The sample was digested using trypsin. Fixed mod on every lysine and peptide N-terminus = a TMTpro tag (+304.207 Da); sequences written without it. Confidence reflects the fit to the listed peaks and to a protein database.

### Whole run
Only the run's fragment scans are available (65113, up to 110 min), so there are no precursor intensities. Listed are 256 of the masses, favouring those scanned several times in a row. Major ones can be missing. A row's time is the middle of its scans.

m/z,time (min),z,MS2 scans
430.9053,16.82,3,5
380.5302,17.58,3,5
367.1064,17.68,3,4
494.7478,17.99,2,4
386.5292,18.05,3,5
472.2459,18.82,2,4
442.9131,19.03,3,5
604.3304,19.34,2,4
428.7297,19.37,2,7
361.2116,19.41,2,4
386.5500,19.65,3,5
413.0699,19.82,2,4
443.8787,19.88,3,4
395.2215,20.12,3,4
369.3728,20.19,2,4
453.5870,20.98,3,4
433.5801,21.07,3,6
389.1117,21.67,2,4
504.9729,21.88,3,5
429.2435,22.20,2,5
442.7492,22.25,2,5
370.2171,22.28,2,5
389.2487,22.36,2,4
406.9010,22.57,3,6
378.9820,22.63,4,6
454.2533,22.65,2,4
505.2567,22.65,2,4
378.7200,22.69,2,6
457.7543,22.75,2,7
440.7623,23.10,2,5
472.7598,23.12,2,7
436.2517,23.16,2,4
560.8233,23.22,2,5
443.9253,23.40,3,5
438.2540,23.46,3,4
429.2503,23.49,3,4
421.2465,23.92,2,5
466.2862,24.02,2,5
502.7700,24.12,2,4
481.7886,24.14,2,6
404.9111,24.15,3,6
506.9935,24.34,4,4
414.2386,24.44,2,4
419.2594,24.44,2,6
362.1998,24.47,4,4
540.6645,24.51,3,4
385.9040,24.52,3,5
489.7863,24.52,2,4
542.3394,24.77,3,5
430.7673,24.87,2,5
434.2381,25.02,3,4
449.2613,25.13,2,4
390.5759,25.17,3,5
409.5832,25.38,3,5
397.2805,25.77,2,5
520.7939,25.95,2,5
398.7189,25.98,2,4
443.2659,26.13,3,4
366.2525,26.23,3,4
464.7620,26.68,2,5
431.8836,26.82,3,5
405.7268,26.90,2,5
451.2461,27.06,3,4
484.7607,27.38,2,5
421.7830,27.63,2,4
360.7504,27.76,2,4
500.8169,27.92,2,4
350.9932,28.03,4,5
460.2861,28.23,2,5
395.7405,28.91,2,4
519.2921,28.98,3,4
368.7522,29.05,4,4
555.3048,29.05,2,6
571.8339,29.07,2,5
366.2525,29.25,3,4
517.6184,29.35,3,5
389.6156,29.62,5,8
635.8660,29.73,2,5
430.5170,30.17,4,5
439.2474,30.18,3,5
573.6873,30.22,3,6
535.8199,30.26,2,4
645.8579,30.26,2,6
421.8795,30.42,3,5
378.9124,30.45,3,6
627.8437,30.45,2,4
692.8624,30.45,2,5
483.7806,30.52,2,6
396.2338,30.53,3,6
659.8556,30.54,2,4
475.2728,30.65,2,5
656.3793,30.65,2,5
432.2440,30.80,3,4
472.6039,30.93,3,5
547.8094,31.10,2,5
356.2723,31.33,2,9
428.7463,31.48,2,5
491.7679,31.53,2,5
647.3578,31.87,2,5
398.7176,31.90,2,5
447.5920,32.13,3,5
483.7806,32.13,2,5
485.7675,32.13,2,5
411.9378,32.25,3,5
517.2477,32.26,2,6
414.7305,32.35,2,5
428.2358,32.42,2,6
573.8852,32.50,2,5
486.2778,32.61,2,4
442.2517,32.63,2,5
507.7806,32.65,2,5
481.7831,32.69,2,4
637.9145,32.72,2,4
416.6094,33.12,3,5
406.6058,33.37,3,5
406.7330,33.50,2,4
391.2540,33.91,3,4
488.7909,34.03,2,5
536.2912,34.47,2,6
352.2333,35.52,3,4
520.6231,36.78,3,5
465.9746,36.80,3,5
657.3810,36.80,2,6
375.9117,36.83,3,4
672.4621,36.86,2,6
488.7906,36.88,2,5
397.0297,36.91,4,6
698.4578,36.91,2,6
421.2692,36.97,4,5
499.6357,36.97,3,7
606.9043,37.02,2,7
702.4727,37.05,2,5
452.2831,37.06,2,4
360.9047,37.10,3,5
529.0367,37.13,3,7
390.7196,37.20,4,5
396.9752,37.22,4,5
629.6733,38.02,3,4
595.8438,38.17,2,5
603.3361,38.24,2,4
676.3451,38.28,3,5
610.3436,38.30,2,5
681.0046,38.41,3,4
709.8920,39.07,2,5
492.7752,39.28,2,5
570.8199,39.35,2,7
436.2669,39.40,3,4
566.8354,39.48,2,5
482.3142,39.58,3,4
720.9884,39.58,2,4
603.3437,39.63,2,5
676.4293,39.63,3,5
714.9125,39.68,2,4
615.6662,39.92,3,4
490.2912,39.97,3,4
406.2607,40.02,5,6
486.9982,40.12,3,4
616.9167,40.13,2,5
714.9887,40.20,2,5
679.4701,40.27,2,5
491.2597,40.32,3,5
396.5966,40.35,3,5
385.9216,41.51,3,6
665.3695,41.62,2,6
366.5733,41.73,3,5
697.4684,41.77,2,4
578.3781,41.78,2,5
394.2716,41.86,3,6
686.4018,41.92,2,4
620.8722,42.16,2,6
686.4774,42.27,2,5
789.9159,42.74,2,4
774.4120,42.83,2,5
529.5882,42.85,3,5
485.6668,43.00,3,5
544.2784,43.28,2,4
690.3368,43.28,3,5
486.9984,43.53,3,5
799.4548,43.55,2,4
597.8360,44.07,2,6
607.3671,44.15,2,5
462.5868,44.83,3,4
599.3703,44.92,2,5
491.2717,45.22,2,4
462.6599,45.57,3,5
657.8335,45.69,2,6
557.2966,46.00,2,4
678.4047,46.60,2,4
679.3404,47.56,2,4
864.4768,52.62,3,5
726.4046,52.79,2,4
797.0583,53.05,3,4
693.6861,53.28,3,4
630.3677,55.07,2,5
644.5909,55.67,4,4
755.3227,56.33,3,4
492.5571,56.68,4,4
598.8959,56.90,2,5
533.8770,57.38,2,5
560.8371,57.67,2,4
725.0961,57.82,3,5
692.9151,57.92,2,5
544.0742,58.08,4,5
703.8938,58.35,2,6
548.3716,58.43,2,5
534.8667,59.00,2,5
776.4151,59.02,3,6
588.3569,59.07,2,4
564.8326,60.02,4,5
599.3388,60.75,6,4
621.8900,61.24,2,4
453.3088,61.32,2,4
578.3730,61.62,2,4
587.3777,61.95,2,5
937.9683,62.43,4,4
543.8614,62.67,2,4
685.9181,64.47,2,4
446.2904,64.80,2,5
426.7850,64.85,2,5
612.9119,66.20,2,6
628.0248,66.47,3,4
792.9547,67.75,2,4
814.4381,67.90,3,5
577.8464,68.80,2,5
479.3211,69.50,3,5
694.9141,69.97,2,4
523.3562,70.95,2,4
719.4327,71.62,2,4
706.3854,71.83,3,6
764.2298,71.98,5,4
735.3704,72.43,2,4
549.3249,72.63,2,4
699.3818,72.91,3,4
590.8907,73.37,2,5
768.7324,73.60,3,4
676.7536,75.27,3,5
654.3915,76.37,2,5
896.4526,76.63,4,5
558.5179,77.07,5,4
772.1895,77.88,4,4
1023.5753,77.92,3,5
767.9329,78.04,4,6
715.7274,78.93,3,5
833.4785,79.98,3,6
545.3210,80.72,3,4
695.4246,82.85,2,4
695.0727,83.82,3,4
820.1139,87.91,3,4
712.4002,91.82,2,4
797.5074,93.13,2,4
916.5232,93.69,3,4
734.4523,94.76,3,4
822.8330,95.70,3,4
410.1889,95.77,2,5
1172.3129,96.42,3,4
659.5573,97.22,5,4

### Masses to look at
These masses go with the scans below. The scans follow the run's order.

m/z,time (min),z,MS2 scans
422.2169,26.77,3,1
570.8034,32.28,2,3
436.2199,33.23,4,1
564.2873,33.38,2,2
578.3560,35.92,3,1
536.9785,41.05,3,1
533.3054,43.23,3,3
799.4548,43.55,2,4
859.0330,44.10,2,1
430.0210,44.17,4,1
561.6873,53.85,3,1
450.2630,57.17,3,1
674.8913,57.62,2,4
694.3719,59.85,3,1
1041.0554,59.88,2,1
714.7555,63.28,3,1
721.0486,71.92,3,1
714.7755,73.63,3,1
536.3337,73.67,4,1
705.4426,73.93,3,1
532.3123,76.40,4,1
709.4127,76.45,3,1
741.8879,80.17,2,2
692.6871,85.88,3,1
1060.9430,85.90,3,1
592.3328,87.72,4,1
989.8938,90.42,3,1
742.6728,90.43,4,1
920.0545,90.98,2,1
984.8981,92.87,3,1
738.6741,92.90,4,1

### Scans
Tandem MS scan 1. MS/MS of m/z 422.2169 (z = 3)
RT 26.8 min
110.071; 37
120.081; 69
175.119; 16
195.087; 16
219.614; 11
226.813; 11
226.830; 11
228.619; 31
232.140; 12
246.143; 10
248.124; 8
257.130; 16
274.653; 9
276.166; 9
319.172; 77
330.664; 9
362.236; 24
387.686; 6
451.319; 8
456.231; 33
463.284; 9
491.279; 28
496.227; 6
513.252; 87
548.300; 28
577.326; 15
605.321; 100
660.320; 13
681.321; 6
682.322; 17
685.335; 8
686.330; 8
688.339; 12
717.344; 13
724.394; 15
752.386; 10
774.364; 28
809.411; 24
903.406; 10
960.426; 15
Assigned peaks:
175.119  y1 +R
232.140  y2 +G
319.172  y3 +S
456.231  y4 +H
228.619  y4++
513.252  y5 +G
257.130  y5++
660.320  y6 +F
330.664  y6++
717.344  y7 +G
774.364  y8 +G
387.686  y8++
903.406  y9 +E
362.236  b1 +G
491.279  b2 +E
548.300  b3 +G
605.321  b4 +G
752.386  b5 +F
809.411  b6 +G
219.614  y4-H2O++
496.227  y5-NH3
248.124  y5-H2O++
463.284  a2
577.326  a4
724.394  a5
195.087  internal GH
110.071  imm(H)
120.081  imm(F)
Candidates, best first: {"GEGGFGHSGR": "confident, 99%"}

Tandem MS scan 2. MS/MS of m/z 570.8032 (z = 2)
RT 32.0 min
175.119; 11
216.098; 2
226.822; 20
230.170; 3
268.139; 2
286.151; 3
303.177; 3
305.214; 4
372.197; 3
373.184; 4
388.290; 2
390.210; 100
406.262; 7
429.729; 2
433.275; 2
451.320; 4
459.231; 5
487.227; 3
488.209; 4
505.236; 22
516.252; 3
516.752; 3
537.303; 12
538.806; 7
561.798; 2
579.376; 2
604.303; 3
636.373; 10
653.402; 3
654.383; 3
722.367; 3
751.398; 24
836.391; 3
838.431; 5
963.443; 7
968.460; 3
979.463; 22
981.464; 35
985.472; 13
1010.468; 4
Assigned peaks:
175.119  y1 +R
303.177  y2 +Q
390.210  y3 +S
505.236  y4 +N(+0.98)
604.303  y5 +V
406.262  b1 +T
537.303  b2 +M
636.373  b3 +V
751.398  b4 +N(+0.98)
838.431  b5 +S
286.151  y2-NH3
372.197  y3-H2O
373.184  y3-NH3
487.227  y4-H2O
488.209  y4-NH3
561.798  precursor-H2O++
216.098  internal SQ
305.214  cleaved tag
Candidates, best first: {"TMVN(+0.98)SQR": "confident, 99%"}

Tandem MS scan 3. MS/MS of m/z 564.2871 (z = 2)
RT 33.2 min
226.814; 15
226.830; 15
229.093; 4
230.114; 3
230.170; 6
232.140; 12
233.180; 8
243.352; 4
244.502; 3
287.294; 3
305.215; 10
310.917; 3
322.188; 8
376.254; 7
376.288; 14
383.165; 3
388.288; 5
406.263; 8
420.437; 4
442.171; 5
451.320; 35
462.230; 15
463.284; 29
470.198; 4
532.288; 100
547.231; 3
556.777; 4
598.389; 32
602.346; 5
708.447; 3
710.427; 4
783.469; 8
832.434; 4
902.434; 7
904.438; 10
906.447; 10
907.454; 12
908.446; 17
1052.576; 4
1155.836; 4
Assigned peaks: no ion series assigned
Candidates, best first: none found

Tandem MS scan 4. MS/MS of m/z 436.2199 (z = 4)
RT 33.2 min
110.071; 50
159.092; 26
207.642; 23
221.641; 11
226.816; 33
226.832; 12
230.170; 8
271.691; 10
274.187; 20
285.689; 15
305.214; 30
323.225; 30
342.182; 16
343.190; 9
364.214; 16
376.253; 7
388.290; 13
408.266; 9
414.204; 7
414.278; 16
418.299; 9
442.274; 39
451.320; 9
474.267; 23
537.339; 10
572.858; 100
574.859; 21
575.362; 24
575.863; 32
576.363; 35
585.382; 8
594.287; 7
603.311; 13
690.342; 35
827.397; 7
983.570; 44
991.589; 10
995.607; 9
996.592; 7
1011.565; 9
Assigned peaks:
274.187  y2 +VR
474.267  y4 +AE
603.311  y5 +E
690.342  y6 +S
827.397  y7 +H
414.204  y7++
442.274  b1 +H
221.641  b1++
343.190  b3++ +WG
414.278  a1
110.071  imm(H)
159.092  imm(W)
305.214  cleaved tag
Candidates, best first: {"HWGETHSEAEVR": "confident, 99%"}

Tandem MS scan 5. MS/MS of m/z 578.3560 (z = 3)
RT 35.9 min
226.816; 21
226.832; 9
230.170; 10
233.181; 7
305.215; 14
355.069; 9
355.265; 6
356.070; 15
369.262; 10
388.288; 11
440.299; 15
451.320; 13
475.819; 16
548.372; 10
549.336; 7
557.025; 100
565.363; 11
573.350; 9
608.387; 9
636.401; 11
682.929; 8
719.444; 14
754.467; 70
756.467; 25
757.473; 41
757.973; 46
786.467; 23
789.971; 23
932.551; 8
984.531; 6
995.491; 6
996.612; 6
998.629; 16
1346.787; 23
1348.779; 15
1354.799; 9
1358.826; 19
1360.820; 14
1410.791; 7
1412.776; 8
Assigned peaks:
451.320  y1 +K
565.363  y2 +N
636.401  y3 +A
369.262  b1++ +K
440.299  b3++ +AA
475.819  b4++ +A
549.336  b5++ +M(+15.99)
932.551  y7-CH4SO
557.025  precursor-CH4SO+++
305.215  cleaved tag
Candidates, best first: {"KAAAM(+15.99)ANK": "fairly confident, 90%"}

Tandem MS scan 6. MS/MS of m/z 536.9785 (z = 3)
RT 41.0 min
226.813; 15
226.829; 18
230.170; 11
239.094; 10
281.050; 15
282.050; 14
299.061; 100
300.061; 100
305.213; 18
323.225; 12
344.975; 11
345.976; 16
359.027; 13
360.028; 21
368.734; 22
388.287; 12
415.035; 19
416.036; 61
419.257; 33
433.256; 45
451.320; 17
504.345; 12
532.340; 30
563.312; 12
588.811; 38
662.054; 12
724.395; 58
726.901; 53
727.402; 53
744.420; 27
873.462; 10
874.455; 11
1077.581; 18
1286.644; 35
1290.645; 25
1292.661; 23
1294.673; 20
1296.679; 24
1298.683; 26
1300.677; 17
Assigned peaks:
451.320  y1 +K
368.734  y3++ +ER
433.256  y4++ +E
1077.581  y6 +PD
419.257  b1 +N
532.340  b2 +L
744.420  b4 +PD
873.462  b5 +E
504.345  a2
305.213  cleaved tag
Candidates, best first: {"NLPDEERK": "confident, 99%"}

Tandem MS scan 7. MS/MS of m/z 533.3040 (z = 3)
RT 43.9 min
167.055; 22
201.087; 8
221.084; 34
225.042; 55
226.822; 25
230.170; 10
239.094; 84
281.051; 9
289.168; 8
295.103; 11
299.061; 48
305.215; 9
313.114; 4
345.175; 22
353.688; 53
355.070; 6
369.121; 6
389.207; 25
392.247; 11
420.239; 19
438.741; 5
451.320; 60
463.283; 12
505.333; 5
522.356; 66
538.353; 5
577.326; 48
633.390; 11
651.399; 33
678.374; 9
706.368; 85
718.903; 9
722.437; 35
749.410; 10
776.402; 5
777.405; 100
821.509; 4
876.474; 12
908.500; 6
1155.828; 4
Assigned peaks:
451.320  y1 +K
522.356  y2 +A
651.399  y3 +E
722.437  y4 +A
821.509  y5 +V
392.247  b1 +S
463.283  b2 +A
577.326  b3 +N
706.368  b4 +E
777.405  b5 +A
876.474  b6 +V
505.333  y2-NH3
633.390  y3-H2O
678.374  a4
749.410  a5
201.087  internal EA
305.215  cleaved tag
Candidates, best first: {"SANEAVAEAK": "confident, 99%"}

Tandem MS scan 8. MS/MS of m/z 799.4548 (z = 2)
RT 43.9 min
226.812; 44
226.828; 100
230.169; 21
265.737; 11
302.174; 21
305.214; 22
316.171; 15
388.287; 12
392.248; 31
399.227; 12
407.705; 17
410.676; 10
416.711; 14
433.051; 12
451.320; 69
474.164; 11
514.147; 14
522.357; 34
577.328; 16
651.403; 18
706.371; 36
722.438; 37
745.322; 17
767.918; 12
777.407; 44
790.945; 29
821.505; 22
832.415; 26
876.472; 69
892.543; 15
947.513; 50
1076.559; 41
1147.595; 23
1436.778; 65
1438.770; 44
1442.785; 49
The same neutral mass as scan 7, at another charge and at about the same time. Shared peaks include scan 7's b4, b5, b6, y1, y2, y3, y4 and y5.
Assigned peaks:
451.320  y1 +K
522.357  y2 +A
651.403  y3 +E
722.438  y4 +A
821.505  y5 +V
892.543  y6 +A
392.248  b1 +S
577.328  b3 +AN
706.371  b4 +E
777.407  b5 +A
876.472  b6 +V
947.513  b7 +A
1076.559  b8 +E
1147.595  b9 +A
790.945  precursor-NH3++
305.214  cleaved tag
Candidates, best first: {"SANEAVAEAK": "confident, 99%"}

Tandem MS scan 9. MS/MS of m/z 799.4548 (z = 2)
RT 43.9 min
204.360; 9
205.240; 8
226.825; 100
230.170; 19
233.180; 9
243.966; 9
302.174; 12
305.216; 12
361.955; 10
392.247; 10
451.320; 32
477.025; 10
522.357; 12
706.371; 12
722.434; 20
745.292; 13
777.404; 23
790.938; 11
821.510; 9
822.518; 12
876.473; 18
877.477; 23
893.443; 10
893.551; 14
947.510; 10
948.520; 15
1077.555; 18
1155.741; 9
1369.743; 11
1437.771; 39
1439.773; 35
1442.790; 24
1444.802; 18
The same precursor as scan 8 and at about the same time. Shared peaks include that scan's b4, b5, b6, b7, y1, y2, y4 and y5.
Assigned peaks:
451.320  y1 +K
522.357  y2 +A
722.434  y4 +AE
821.510  y5 +V
392.247  b1 +S
706.371  b4 +ANE
777.404  b5 +A
876.473  b6 +V
947.510  b7 +A
790.938  precursor-NH3++
305.216  cleaved tag
Candidates, best first: {"SANEAVAEAK": "confident, 99%"}

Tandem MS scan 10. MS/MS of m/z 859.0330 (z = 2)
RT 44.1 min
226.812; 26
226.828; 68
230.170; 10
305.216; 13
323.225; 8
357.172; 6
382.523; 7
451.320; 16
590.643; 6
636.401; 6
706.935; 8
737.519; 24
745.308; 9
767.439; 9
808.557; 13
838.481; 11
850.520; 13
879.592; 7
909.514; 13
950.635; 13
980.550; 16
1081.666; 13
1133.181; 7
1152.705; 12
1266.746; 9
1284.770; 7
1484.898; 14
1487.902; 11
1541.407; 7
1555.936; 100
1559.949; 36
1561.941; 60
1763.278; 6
Assigned peaks:
451.320  y1 +K
636.401  y3 +AN
767.439  y4 +M
838.481  y5 +A
909.514  y6 +A
980.550  y7 +A
737.519  b1 +K
808.557  b2 +A
879.592  b3 +A
950.635  b4 +A
1081.666  b5 +M
1152.705  b6 +A
1266.746  b7 +N
850.520  precursor-NH3++
305.216  cleaved tag
Candidates, best first: {"KAAAMANK": "confident, 99%"}

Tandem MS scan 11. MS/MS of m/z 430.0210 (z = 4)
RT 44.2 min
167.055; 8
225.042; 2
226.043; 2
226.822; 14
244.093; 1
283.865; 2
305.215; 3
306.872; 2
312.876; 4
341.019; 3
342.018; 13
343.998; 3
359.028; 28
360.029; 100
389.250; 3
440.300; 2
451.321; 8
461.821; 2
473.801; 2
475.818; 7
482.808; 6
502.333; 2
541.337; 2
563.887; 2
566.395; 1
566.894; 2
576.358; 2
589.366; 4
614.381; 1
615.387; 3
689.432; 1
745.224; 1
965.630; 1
Against scan 5, this peptide measures about 15.99 Da lighter. The peaks in common include that scan's b3++, b4++ and y1. Moved by the same mass, divided by the ion's charge: that scan's b5++ to 541.337.
Assigned peaks:
451.321  y1 +K
440.300  b3++ +KAA
475.818  b4++ +A
541.337  b5++ +M
305.215  cleaved tag
Candidates, best first: {"KAAAMANK": "fairly confident, 90%"}

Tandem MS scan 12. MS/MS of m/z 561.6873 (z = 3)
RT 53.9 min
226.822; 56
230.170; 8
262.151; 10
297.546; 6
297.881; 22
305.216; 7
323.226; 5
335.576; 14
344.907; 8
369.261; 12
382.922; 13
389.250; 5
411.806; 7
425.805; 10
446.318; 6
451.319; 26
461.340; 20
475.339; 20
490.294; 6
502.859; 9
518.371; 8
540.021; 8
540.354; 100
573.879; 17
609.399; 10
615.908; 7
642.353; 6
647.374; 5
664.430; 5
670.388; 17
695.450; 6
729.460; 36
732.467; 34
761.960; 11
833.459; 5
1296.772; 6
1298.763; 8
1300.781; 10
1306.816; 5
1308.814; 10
Assigned peaks:
389.250  y3 +TIR
490.294  y4 +T
833.459  y7 +VPM(+15.99)
369.261  b1++ +K
425.805  b2++ +L
475.339  b3++ +V
670.388  y6-CH4SO
540.354  precursor-CH4SO+++
305.216  cleaved tag
Candidates, best first: {"KLVPM(+15.99)TTIR": "fairly confident, 90%"}

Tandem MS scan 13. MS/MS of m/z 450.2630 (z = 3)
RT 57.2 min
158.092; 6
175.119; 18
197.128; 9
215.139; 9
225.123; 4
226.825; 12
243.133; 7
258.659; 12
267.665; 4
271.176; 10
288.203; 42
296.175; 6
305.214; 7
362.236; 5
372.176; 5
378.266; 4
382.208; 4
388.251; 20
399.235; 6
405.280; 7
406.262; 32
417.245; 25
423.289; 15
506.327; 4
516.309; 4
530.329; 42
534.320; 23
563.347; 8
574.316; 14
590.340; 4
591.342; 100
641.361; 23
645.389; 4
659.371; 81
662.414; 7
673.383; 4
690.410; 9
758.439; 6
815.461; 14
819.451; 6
Assigned peaks:
175.119  y1 +R
288.203  y2 +I
417.245  y3 +E
530.329  y4 +L
659.371  y5 +E
758.439  y6 +V
815.461  y7 +G
406.262  b1 +T
534.320  b2 +Q
591.342  b3 +G
690.410  b4 +V
819.451  b5 +E
158.092  y1-NH3
271.176  y2-NH3
399.235  y3-H2O
641.361  y5-H2O
516.309  b2-H2O
574.316  b3-NH3
673.383  b4-NH3
378.266  a1
506.327  a2
563.347  a3
662.414  a4
215.139  internal EL-CO
225.123  internal EL-H2O
243.133  internal EL
372.176  internal ELE
305.214  cleaved tag
Candidates, best first: {"TQGVELEIR": "confident, 99%"}

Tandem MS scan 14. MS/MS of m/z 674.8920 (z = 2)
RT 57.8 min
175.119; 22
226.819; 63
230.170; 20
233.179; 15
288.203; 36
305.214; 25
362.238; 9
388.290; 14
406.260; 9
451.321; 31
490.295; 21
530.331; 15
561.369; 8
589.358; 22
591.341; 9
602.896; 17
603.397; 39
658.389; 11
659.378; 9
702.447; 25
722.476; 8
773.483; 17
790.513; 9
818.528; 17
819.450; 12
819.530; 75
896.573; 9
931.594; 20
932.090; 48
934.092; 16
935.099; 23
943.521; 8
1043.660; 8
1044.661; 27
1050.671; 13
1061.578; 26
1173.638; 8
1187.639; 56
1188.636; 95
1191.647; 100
The same neutral mass as scan 13, in a different charge state. Shared peaks include that scan's b1, b3, b5, y1, y2, y4 and y5.
Assigned peaks:
175.119  y1 +R
288.203  y2 +I
530.331  y4 +LE
659.378  y5 +E
943.521  y8 +QGV
406.260  b1 +T
591.341  b3 +QG
819.450  b5 +VE
1061.578  b7 +LE
305.214  cleaved tag
Candidates, best first: {"TQGVELEIR": "fairly confident, 90%"}

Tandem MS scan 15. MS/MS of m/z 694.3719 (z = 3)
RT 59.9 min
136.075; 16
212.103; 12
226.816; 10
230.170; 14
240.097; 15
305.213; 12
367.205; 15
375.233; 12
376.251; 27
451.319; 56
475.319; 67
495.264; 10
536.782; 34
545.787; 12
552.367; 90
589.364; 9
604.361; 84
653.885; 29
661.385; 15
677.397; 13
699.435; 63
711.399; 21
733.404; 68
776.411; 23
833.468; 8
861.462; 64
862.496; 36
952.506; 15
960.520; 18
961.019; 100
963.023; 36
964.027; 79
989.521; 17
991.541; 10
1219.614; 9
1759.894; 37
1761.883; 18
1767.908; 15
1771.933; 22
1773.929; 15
Assigned peaks:
451.319  y1 +K
552.367  y2 +T
699.435  y3 +F
862.496  y4 +Y
991.541  y5 +E
376.251  b1 +A
475.319  b2 +V
604.361  b3 +E
733.404  b4 +E
861.462  b5 +Q
989.521  b6 +Q
1219.614  b8 +TE
833.468  a5
136.075  imm(Y)
305.213  cleaved tag
Candidates, best first: {"AVEEQQTEYFTK": "confident, 99%"}

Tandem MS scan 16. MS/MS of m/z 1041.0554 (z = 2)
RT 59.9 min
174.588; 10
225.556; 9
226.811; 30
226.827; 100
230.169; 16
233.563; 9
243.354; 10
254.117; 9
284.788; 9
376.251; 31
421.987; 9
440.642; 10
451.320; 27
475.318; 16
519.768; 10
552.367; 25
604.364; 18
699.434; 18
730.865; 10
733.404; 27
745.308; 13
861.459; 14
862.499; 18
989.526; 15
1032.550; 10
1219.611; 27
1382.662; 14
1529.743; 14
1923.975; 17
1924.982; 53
The same neutral mass as scan 15, in a different charge state and at about the same time. Shared peaks include scan 15's b4, b5, b6, b8, y1, y2, y3 and y4.
Assigned peaks:
451.320  y1 +K
552.367  y2 +T
699.434  y3 +F
862.499  y4 +Y
376.251  b1 +A
475.318  b2 +V
604.364  b3 +E
733.404  b4 +E
861.459  b5 +Q
989.526  b6 +Q
1219.611  b8 +TE
1382.662  b9 +Y
1529.743  b10 +F
730.865  y9-NH3++
1032.550  precursor-NH3++
Candidates, best first: {"AVEEQQTEYFTK": "confident, 99%"}

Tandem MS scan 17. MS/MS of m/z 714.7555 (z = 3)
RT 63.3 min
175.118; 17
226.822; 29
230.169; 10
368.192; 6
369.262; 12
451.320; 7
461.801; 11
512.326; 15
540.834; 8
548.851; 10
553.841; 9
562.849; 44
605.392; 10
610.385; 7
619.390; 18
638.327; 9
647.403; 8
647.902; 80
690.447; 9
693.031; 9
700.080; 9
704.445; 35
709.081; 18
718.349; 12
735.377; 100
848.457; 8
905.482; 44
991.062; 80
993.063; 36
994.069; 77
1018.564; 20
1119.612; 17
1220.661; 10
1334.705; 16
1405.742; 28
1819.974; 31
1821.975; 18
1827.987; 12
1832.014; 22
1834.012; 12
Assigned peaks:
175.118  y1 +R
638.327  y6
735.377  y7 +P
368.192  y7++
848.457  y8 +I
905.482  y9 +G
1018.564  y10 +I
1119.612  y11 +T
1220.661  y12 +T
1334.705  y13 +N
1405.742  y14 +A
369.262  b1++ +K
461.801  b3++ +AN
512.326  b4++ +T
562.849  b5++ +T
619.390  b6++ +I
647.902  b7++ +G
704.445  b8++ +I
718.349  y7-NH3
553.841  b5-H2O++
610.385  b6-H2O++
709.081  precursor-NH3+++
Candidates, best first: {"KANTTIGIPGTFSAR": "confident, 99%"}

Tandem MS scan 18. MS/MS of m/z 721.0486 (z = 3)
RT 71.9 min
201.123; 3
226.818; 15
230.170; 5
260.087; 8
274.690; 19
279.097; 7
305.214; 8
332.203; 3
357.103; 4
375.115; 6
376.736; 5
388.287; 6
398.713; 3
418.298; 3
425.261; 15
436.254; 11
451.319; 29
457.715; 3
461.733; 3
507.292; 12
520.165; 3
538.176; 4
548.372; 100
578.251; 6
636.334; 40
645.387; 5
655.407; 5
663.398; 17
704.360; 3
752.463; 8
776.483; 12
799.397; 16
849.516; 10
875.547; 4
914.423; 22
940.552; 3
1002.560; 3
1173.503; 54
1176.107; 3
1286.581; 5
Assigned peaks:
451.319  y1 +K
548.372  y2 +P
274.690  y2++
663.398  y3 +D
332.203  y3++
776.483  y4 +I
875.547  y5 +V
436.254  b1 +M
507.292  b2 +A
636.334  b3 +E
799.397  b4 +Y
914.423  b5 +D
1173.503  b8 +SGD
1286.581  b9 +I
645.387  y3-H2O
260.087  internal DSG
279.097  internal YD
375.115  internal DSGD
305.214  cleaved tag
Candidates, best first: {"MAEYDSGDIVIDPK": "confident, 99%"}

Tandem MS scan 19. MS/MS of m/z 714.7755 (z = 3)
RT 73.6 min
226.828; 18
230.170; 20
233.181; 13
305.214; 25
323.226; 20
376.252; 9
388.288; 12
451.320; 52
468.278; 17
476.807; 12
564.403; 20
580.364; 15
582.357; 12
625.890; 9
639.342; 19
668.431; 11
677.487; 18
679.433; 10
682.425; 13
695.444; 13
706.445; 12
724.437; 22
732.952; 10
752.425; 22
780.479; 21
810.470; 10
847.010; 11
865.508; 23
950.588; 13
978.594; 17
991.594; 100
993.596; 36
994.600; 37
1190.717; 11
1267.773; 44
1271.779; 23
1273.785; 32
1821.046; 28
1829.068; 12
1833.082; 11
Assigned peaks:
451.320  y1 +K
582.357  y2 +M
695.444  y3 +L
810.470  y4 +D
1190.717  y8
476.807  b3++ +QSK
724.437  b8++
847.010  y10-NH3++
305.214  cleaved tag
Candidates, best first: {"QSKPALVDLMK": "confident, 99%"}
Likely co-fragmented peptide: YGNILLK (2+, m/z 714.96): y2 564.403, b3 639.342, y3 677.487, b4 752.425, b5 865.508, b6 978.594

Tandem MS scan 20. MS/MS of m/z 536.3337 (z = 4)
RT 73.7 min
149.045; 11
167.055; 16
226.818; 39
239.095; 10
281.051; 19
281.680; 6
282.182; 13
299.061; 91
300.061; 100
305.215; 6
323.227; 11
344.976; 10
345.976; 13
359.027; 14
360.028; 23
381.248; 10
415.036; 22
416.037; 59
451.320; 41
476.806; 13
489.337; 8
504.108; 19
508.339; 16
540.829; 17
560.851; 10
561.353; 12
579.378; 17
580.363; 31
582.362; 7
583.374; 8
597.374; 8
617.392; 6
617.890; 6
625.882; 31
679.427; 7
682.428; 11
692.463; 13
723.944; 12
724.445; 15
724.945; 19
The same neutral mass as scan 19, at another charge and at about the same time. Recurring here: scan 19's b3++, b8++, y1 and y2.
Assigned peaks:
451.320  y1 +K
582.362  y2 +M
476.806  b3++ +QSK
560.851  b5++ +PA
617.392  b6++ +L
724.445  b8++ +VD
305.215  cleaved tag
561.353  b5++ iso1
617.890  b6++ iso1
724.945  b8++ iso1
Candidates, best first: {"QSKPALVDLMK": "fairly confident, 90%"}

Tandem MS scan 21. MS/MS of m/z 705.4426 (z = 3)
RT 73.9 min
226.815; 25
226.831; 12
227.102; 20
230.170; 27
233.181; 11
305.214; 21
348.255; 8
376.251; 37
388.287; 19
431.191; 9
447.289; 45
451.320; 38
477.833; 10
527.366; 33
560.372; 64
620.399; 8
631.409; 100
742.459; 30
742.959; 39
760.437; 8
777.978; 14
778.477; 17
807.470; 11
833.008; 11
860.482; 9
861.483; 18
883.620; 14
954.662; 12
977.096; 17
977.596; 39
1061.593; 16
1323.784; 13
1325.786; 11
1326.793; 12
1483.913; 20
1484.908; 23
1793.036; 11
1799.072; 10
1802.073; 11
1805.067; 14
Assigned peaks:
451.320  y1 +K
883.620  y2 +K
954.662  y3 +A
477.833  y3++
527.366  y4++ +V
620.399  y6++ +AD
1483.913  y8 +PF
742.459  y8++
777.978  y9++ +A
376.251  b1 +A
447.289  b2 +A
560.372  b3 +L
631.409  b4 +A
1061.593  b8
348.255  a1
431.191  internal PFAD
305.214  cleaved tag
742.959  y8++ iso1
778.477  y9++ iso1
1484.908  y8 iso1
Candidates, best first: {"AALAPFADVAKK": "confident, 99%"}

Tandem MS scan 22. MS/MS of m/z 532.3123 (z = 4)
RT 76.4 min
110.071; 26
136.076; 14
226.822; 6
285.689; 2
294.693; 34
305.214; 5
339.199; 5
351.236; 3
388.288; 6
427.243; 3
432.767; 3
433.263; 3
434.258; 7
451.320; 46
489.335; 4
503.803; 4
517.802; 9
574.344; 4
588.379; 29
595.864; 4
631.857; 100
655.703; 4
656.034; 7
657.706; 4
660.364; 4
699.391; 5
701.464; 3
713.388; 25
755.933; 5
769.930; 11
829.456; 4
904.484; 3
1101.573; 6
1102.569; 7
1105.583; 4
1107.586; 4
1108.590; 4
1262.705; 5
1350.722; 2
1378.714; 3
Assigned peaks:
451.320  y1 +K
588.379  y2 +H
294.693  y2++
701.464  y3 +L
351.236  y3++
432.767  y4++ +Y
434.258  b1 +E
339.199  b3++ +SR
517.802  b6++ +PFI
574.344  b7++ +L
1262.705  b8 +D
631.857  b8++
713.388  b9++ +Y
769.930  b10++ +L
660.364  b3-NH3
904.484  b5-NH3
829.456  b11-H2O++
110.071  imm(H)
136.076  imm(Y)
305.214  cleaved tag
Candidates, best first: {"ESRPFILDYLHK": "confident, 99%"}

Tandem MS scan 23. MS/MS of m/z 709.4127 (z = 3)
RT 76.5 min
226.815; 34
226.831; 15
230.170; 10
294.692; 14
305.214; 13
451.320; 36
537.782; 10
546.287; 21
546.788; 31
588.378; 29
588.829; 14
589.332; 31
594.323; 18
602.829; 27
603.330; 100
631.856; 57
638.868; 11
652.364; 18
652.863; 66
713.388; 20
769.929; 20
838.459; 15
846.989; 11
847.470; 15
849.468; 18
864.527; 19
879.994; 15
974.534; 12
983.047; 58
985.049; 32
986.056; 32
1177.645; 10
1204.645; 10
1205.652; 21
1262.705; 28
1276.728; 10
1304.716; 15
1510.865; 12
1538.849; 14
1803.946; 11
The same neutral mass as scan 22, at another charge and at about the same time. Shared peaks include that scan's b8, b8++, b9++, b10++, y1, y2 and y2++.
Assigned peaks:
451.320  y1 +K
588.378  y2 +H
294.692  y2++
864.527  y4 +YL
846.989  y11++
1262.705  b8
631.856  b8++
713.388  b9++ +Y
1538.849  b10 +L
769.929  b10++
838.459  b11++ +H
1510.865  a10
305.214  cleaved tag
Candidates, best first: {"ESRPFILDYLHK": "fairly confident, 90%"}

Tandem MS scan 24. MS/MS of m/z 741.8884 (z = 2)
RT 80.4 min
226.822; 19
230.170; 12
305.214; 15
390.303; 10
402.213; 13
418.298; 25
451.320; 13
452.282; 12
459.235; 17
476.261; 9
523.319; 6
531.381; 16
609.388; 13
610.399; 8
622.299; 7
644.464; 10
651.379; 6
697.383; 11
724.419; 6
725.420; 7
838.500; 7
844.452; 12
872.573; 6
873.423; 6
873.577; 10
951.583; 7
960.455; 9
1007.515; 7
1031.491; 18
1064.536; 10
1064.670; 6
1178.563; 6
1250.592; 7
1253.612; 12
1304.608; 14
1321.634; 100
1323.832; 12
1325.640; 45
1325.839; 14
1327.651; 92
Assigned peaks:
476.261  y4
873.423  y7 +SFY
960.455  y8 +S
1031.491  y9 +A
452.282  b1 +F
523.319  b2 +A
697.383  b4 +SS
844.452  b5 +F
1007.515  b6 +Y
1064.536  b7 +G
402.213  y3-NH3
459.235  y4-NH3
622.299  y5-NH3
305.214  cleaved tag
Candidates, best first: {"FASSFYGPFR": "confident, 99%"}
Likely co-fragmented peptide: IILLDSAK (2+, m/z 740.98): y1 451.320, b2 531.381, y3 609.388, b3 644.464, y4 724.419, b5 872.573

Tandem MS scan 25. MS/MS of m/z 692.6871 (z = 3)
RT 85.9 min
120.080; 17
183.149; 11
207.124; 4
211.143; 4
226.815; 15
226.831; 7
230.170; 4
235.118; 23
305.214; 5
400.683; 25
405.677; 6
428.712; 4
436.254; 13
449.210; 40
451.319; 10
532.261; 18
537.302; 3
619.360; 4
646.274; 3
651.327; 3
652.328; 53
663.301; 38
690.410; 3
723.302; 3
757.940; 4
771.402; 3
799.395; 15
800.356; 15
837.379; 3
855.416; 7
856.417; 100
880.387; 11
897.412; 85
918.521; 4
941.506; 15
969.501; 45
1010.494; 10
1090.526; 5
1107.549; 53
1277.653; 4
Assigned peaks:
532.261  y4
663.301  y5 +M
800.356  y6 +H
400.683  y6++
897.412  y7 +P
449.210  y7++
1010.494  y8 +L
1107.549  y9 +P
1277.653  y11 +GL
436.254  b1 +M
537.302  b2 +T
652.328  b3 +D
799.395  b4 +F
856.417  b5 +G
969.501  b6 +L
646.274  y5-NH3
880.387  y7-NH3
1090.526  y9-NH3
771.402  a4
941.506  a6
183.149  internal LP-CO
207.124  internal PH-CO
211.143  internal LP
235.118  internal PH
723.302  internal PHMGWN
120.080  imm(F)
305.214  cleaved tag
Candidates, best first: {"MTDFGLPLPHMGWNR": "confident, 99%"}

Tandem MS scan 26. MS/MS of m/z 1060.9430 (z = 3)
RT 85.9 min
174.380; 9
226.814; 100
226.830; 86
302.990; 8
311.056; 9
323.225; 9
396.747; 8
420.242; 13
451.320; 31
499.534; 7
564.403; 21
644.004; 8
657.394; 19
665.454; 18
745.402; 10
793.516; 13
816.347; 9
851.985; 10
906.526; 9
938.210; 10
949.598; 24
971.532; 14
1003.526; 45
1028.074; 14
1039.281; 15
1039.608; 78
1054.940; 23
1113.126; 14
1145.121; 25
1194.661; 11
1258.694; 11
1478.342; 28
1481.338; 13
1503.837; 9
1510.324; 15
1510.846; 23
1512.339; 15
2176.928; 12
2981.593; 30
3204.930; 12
Assigned peaks:
451.320  y1 +K
564.403  y2 +L
665.454  y3 +T
793.516  y4 +Q
949.598  y6 +GV
420.242  b1 +D
851.985  b13++
1003.526  b16++ +SSE
1145.121  b19++ +IIG
1194.661  b20++ +V
1258.694  b21++ +Q
971.532  b7-H2O
1039.608  precursor-CH4SO+++
1054.940  precursor-H2O+++
Candidates, best first: {"DIANTGLRPVM(+15.99)TLSSEIIGVQTLK": "fairly confident, 90%"}

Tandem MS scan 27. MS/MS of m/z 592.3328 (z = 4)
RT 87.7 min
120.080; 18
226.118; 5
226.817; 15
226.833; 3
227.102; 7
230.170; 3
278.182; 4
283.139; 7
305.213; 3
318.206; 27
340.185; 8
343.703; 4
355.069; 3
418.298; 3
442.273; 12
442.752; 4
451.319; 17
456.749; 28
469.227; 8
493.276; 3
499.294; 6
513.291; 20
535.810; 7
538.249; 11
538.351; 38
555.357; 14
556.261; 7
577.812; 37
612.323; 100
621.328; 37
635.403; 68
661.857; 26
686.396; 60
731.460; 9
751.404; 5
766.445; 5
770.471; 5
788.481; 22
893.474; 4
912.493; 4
Assigned peaks:
451.319  y1 +K
538.351  y2 +S
635.403  y3 +P
318.206  y3++
766.445  y4 +M
442.273  b1 +H
555.357  b2 +L
278.182  b2++
686.396  b3 +M
343.703  b3++
912.493  b5 +PE
456.749  b5++
513.291  b6++ +L
577.812  b7++ +E
621.328  b8++ +S
612.323  b8-H2O++
661.857  b9-H2O++
227.102  internal PE
340.185  internal PEL
469.227  internal PELE
556.261  internal PELES
120.080  imm(F)
305.213  cleaved tag
Candidates, best first: {"HLMPELESVFLMPSK": "confident, 99%"}

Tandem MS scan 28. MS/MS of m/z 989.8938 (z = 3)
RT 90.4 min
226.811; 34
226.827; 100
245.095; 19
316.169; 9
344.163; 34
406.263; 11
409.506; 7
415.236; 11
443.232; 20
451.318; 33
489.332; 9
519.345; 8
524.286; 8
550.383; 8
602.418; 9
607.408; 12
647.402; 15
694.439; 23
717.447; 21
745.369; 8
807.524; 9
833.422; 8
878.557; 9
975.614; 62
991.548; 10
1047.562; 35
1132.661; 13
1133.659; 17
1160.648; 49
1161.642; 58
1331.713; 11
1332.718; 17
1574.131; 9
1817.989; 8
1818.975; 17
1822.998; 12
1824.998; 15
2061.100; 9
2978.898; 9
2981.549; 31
Assigned peaks:
451.318  y1 +K
550.383  y2 +V
607.408  y3 +G
694.439  y4 +S
807.524  y5 +L
878.557  y6 +A
975.614  y7 +P
489.332  b2 +AI
602.418  b3 +I
717.447  b4 +D
1047.562  b8
1160.648  b9 +L
344.163  internal PM(+15.99)V
443.232  internal PM(+15.99)VV
1161.642  b9 iso1
Candidates, best first: {"AIIDSADGLPM(+15.99)VVYNIPALSGVK": "confident, 99%"}

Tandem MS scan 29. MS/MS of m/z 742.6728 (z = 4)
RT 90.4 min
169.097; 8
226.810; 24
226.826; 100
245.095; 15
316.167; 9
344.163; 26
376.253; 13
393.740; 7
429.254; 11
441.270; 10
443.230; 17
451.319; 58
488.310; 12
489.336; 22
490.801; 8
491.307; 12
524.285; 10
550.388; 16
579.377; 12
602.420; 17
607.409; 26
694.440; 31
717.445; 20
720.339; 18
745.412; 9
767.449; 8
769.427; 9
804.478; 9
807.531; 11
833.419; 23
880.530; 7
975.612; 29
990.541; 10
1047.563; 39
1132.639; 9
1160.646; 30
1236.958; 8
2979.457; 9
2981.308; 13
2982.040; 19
Same neutral mass as scan 28, at another charge and at about the same time. Recurring here: scan 28's b8, b9, y1, y2, y3, y4, y5 and y7.
Assigned peaks:
451.319  y1 +K
550.388  y2 +V
607.409  y3 +G
694.440  y4 +S
807.531  y5 +L
975.612  y7 +PA
488.310  y7++
376.253  b1 +A
489.336  b2 +I
602.420  b3 +I
717.445  b4 +D
804.478  b5 +S
990.541  b7 +AD
1047.563  b8 +G
1160.646  b9 +L
169.097  internal PA
245.095  internal PM(+15.99)
344.163  internal PM(+15.99)V
443.230  internal PM(+15.99)VV
720.339  internal PM(+15.99)VVYN
Candidates, best first: {"AIIDSADGLPM(+15.99)VVYNIPALSGVK": "confident, 99%"}

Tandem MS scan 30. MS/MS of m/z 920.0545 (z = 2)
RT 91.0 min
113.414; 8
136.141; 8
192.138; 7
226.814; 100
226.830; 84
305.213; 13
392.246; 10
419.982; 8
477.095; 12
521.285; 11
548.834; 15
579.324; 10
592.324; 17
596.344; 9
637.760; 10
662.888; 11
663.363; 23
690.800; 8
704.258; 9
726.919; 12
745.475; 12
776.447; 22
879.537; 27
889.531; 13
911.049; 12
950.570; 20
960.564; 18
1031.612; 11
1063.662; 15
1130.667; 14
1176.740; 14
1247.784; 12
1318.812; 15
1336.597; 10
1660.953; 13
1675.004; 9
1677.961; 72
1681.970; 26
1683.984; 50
Assigned peaks:
596.344  y5
879.537  y8 +AVL
950.570  y9 +A
1063.662  y10 +L
1176.740  y11 +L
1247.784  y12 +A
1318.812  y13 +A
392.246  b1 +S
521.285  b2 +E
592.324  b3 +A
663.363  b4 +A
776.447  b5 +L
889.531  b6 +L
960.564  b7 +A
1031.612  b8 +A
1130.667  b9 +V
579.324  y5-NH3
911.049  precursor-H2O++
305.213  cleaved tag
Candidates, best first: {"SEAALLAAVLPNPLR": "confident, 99%"}

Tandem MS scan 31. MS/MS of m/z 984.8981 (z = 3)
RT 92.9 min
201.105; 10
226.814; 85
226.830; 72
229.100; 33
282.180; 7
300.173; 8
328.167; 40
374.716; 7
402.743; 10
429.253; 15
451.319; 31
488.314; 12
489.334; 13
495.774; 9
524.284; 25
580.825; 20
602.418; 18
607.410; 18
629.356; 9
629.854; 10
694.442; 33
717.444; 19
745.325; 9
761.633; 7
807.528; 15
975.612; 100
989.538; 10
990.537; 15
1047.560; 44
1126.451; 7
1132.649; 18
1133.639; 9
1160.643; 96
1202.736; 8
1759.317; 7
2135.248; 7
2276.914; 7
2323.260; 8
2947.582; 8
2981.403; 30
Assigned peaks:
451.319  y1 +K
607.410  y3 +GV
694.442  y4 +S
807.528  y5 +L
975.612  y7 +PA
488.314  y7++
1202.736  y9 +NI
489.334  b2 +AI
602.418  b3 +I
717.444  b4 +D
990.537  b7 +SAD
1047.560  b8 +G
1160.643  b9 +L
1132.649  a9
201.105  internal PM-CO
229.100  internal PM
282.180  internal IPA
328.167  internal PMV
Candidates, best first: {"AIIDSADGLPMVVYNIPALSGVK as its M+1 isotope": "confident, 99%"}

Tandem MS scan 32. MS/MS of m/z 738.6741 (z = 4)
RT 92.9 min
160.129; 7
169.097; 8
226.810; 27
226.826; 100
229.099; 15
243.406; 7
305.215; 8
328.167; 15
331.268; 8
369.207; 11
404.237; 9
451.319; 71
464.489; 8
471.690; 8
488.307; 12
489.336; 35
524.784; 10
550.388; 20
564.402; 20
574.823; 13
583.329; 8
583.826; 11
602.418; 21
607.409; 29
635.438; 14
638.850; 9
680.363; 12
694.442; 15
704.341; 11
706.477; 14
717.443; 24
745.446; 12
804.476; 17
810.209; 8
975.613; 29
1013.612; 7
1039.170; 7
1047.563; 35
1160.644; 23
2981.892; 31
Relative to scan 28, the neutral mass is about 15.99 Da lighter. The peaks in common include that scan's b4, b8, b9, y1, y2, y3, y4 and y7.
Assigned peaks:
451.319  y1 +K
550.388  y2 +V
607.409  y3 +G
694.442  y4 +S
975.613  y7 +PAL
488.307  y7++
489.336  b2 +AI
602.418  b3 +I
717.443  b4 +D
804.476  b5 +S
1047.563  b8 +ADG
1160.644  b9 +L
169.097  internal PA
229.099  internal PM
328.167  internal PMV
704.341  internal PMVVYN
305.215  cleaved tag
Candidates, best first: {"AIIDSADGLPMVVYNIPALSGVK": "confident, 99%"}

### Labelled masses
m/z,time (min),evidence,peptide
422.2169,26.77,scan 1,GEGGFGHSGR
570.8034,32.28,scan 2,TMVN(+0.98)SQR
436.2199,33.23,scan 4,HWGETHSEAEVR
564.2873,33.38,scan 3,unknown
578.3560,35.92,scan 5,KAAAM(+15.99)ANK
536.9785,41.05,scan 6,NLPDEERK
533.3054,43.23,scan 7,SANEAVAEAK
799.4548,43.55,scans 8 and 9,SANEAVAEAK
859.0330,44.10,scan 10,KAAAMANK
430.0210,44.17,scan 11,KAAAMANK
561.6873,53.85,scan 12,KLVPM(+15.99)TTIR
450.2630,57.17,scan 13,TQGVELEIR
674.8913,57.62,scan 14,TQGVELEIR
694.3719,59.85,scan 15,AVEEQQTEYFTK
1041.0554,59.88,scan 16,AVEEQQTEYFTK
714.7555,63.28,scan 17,KANTTIGIPGTFSAR
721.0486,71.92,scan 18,MAEYDSGDIVIDPK
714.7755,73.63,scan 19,QSKPALVDLMK
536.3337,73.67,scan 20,QSKPALVDLMK
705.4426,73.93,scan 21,AALAPFADVAKK
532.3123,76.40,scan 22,ESRPFILDYLHK
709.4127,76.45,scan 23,ESRPFILDYLHK
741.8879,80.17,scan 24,FASSFYGPFR
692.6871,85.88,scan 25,MTDFGLPLPHMGWNR
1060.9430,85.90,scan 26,DIANTGLRPVM(+15.99)TLSSEIIGVQTLK
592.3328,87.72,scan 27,HLMPELESVFLMPSK
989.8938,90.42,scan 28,AIIDSADGLPM(+15.99)VVYNIPALSGVK
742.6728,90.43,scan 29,AIIDSADGLPM(+15.99)VVYNIPALSGVK
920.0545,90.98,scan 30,SEAALLAAVLPNPLR
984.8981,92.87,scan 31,AIIDSADGLPMVVYNIPALSGVK as its M+1 isotope
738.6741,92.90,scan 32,AIIDSADGLPMVVYNIPALSGVK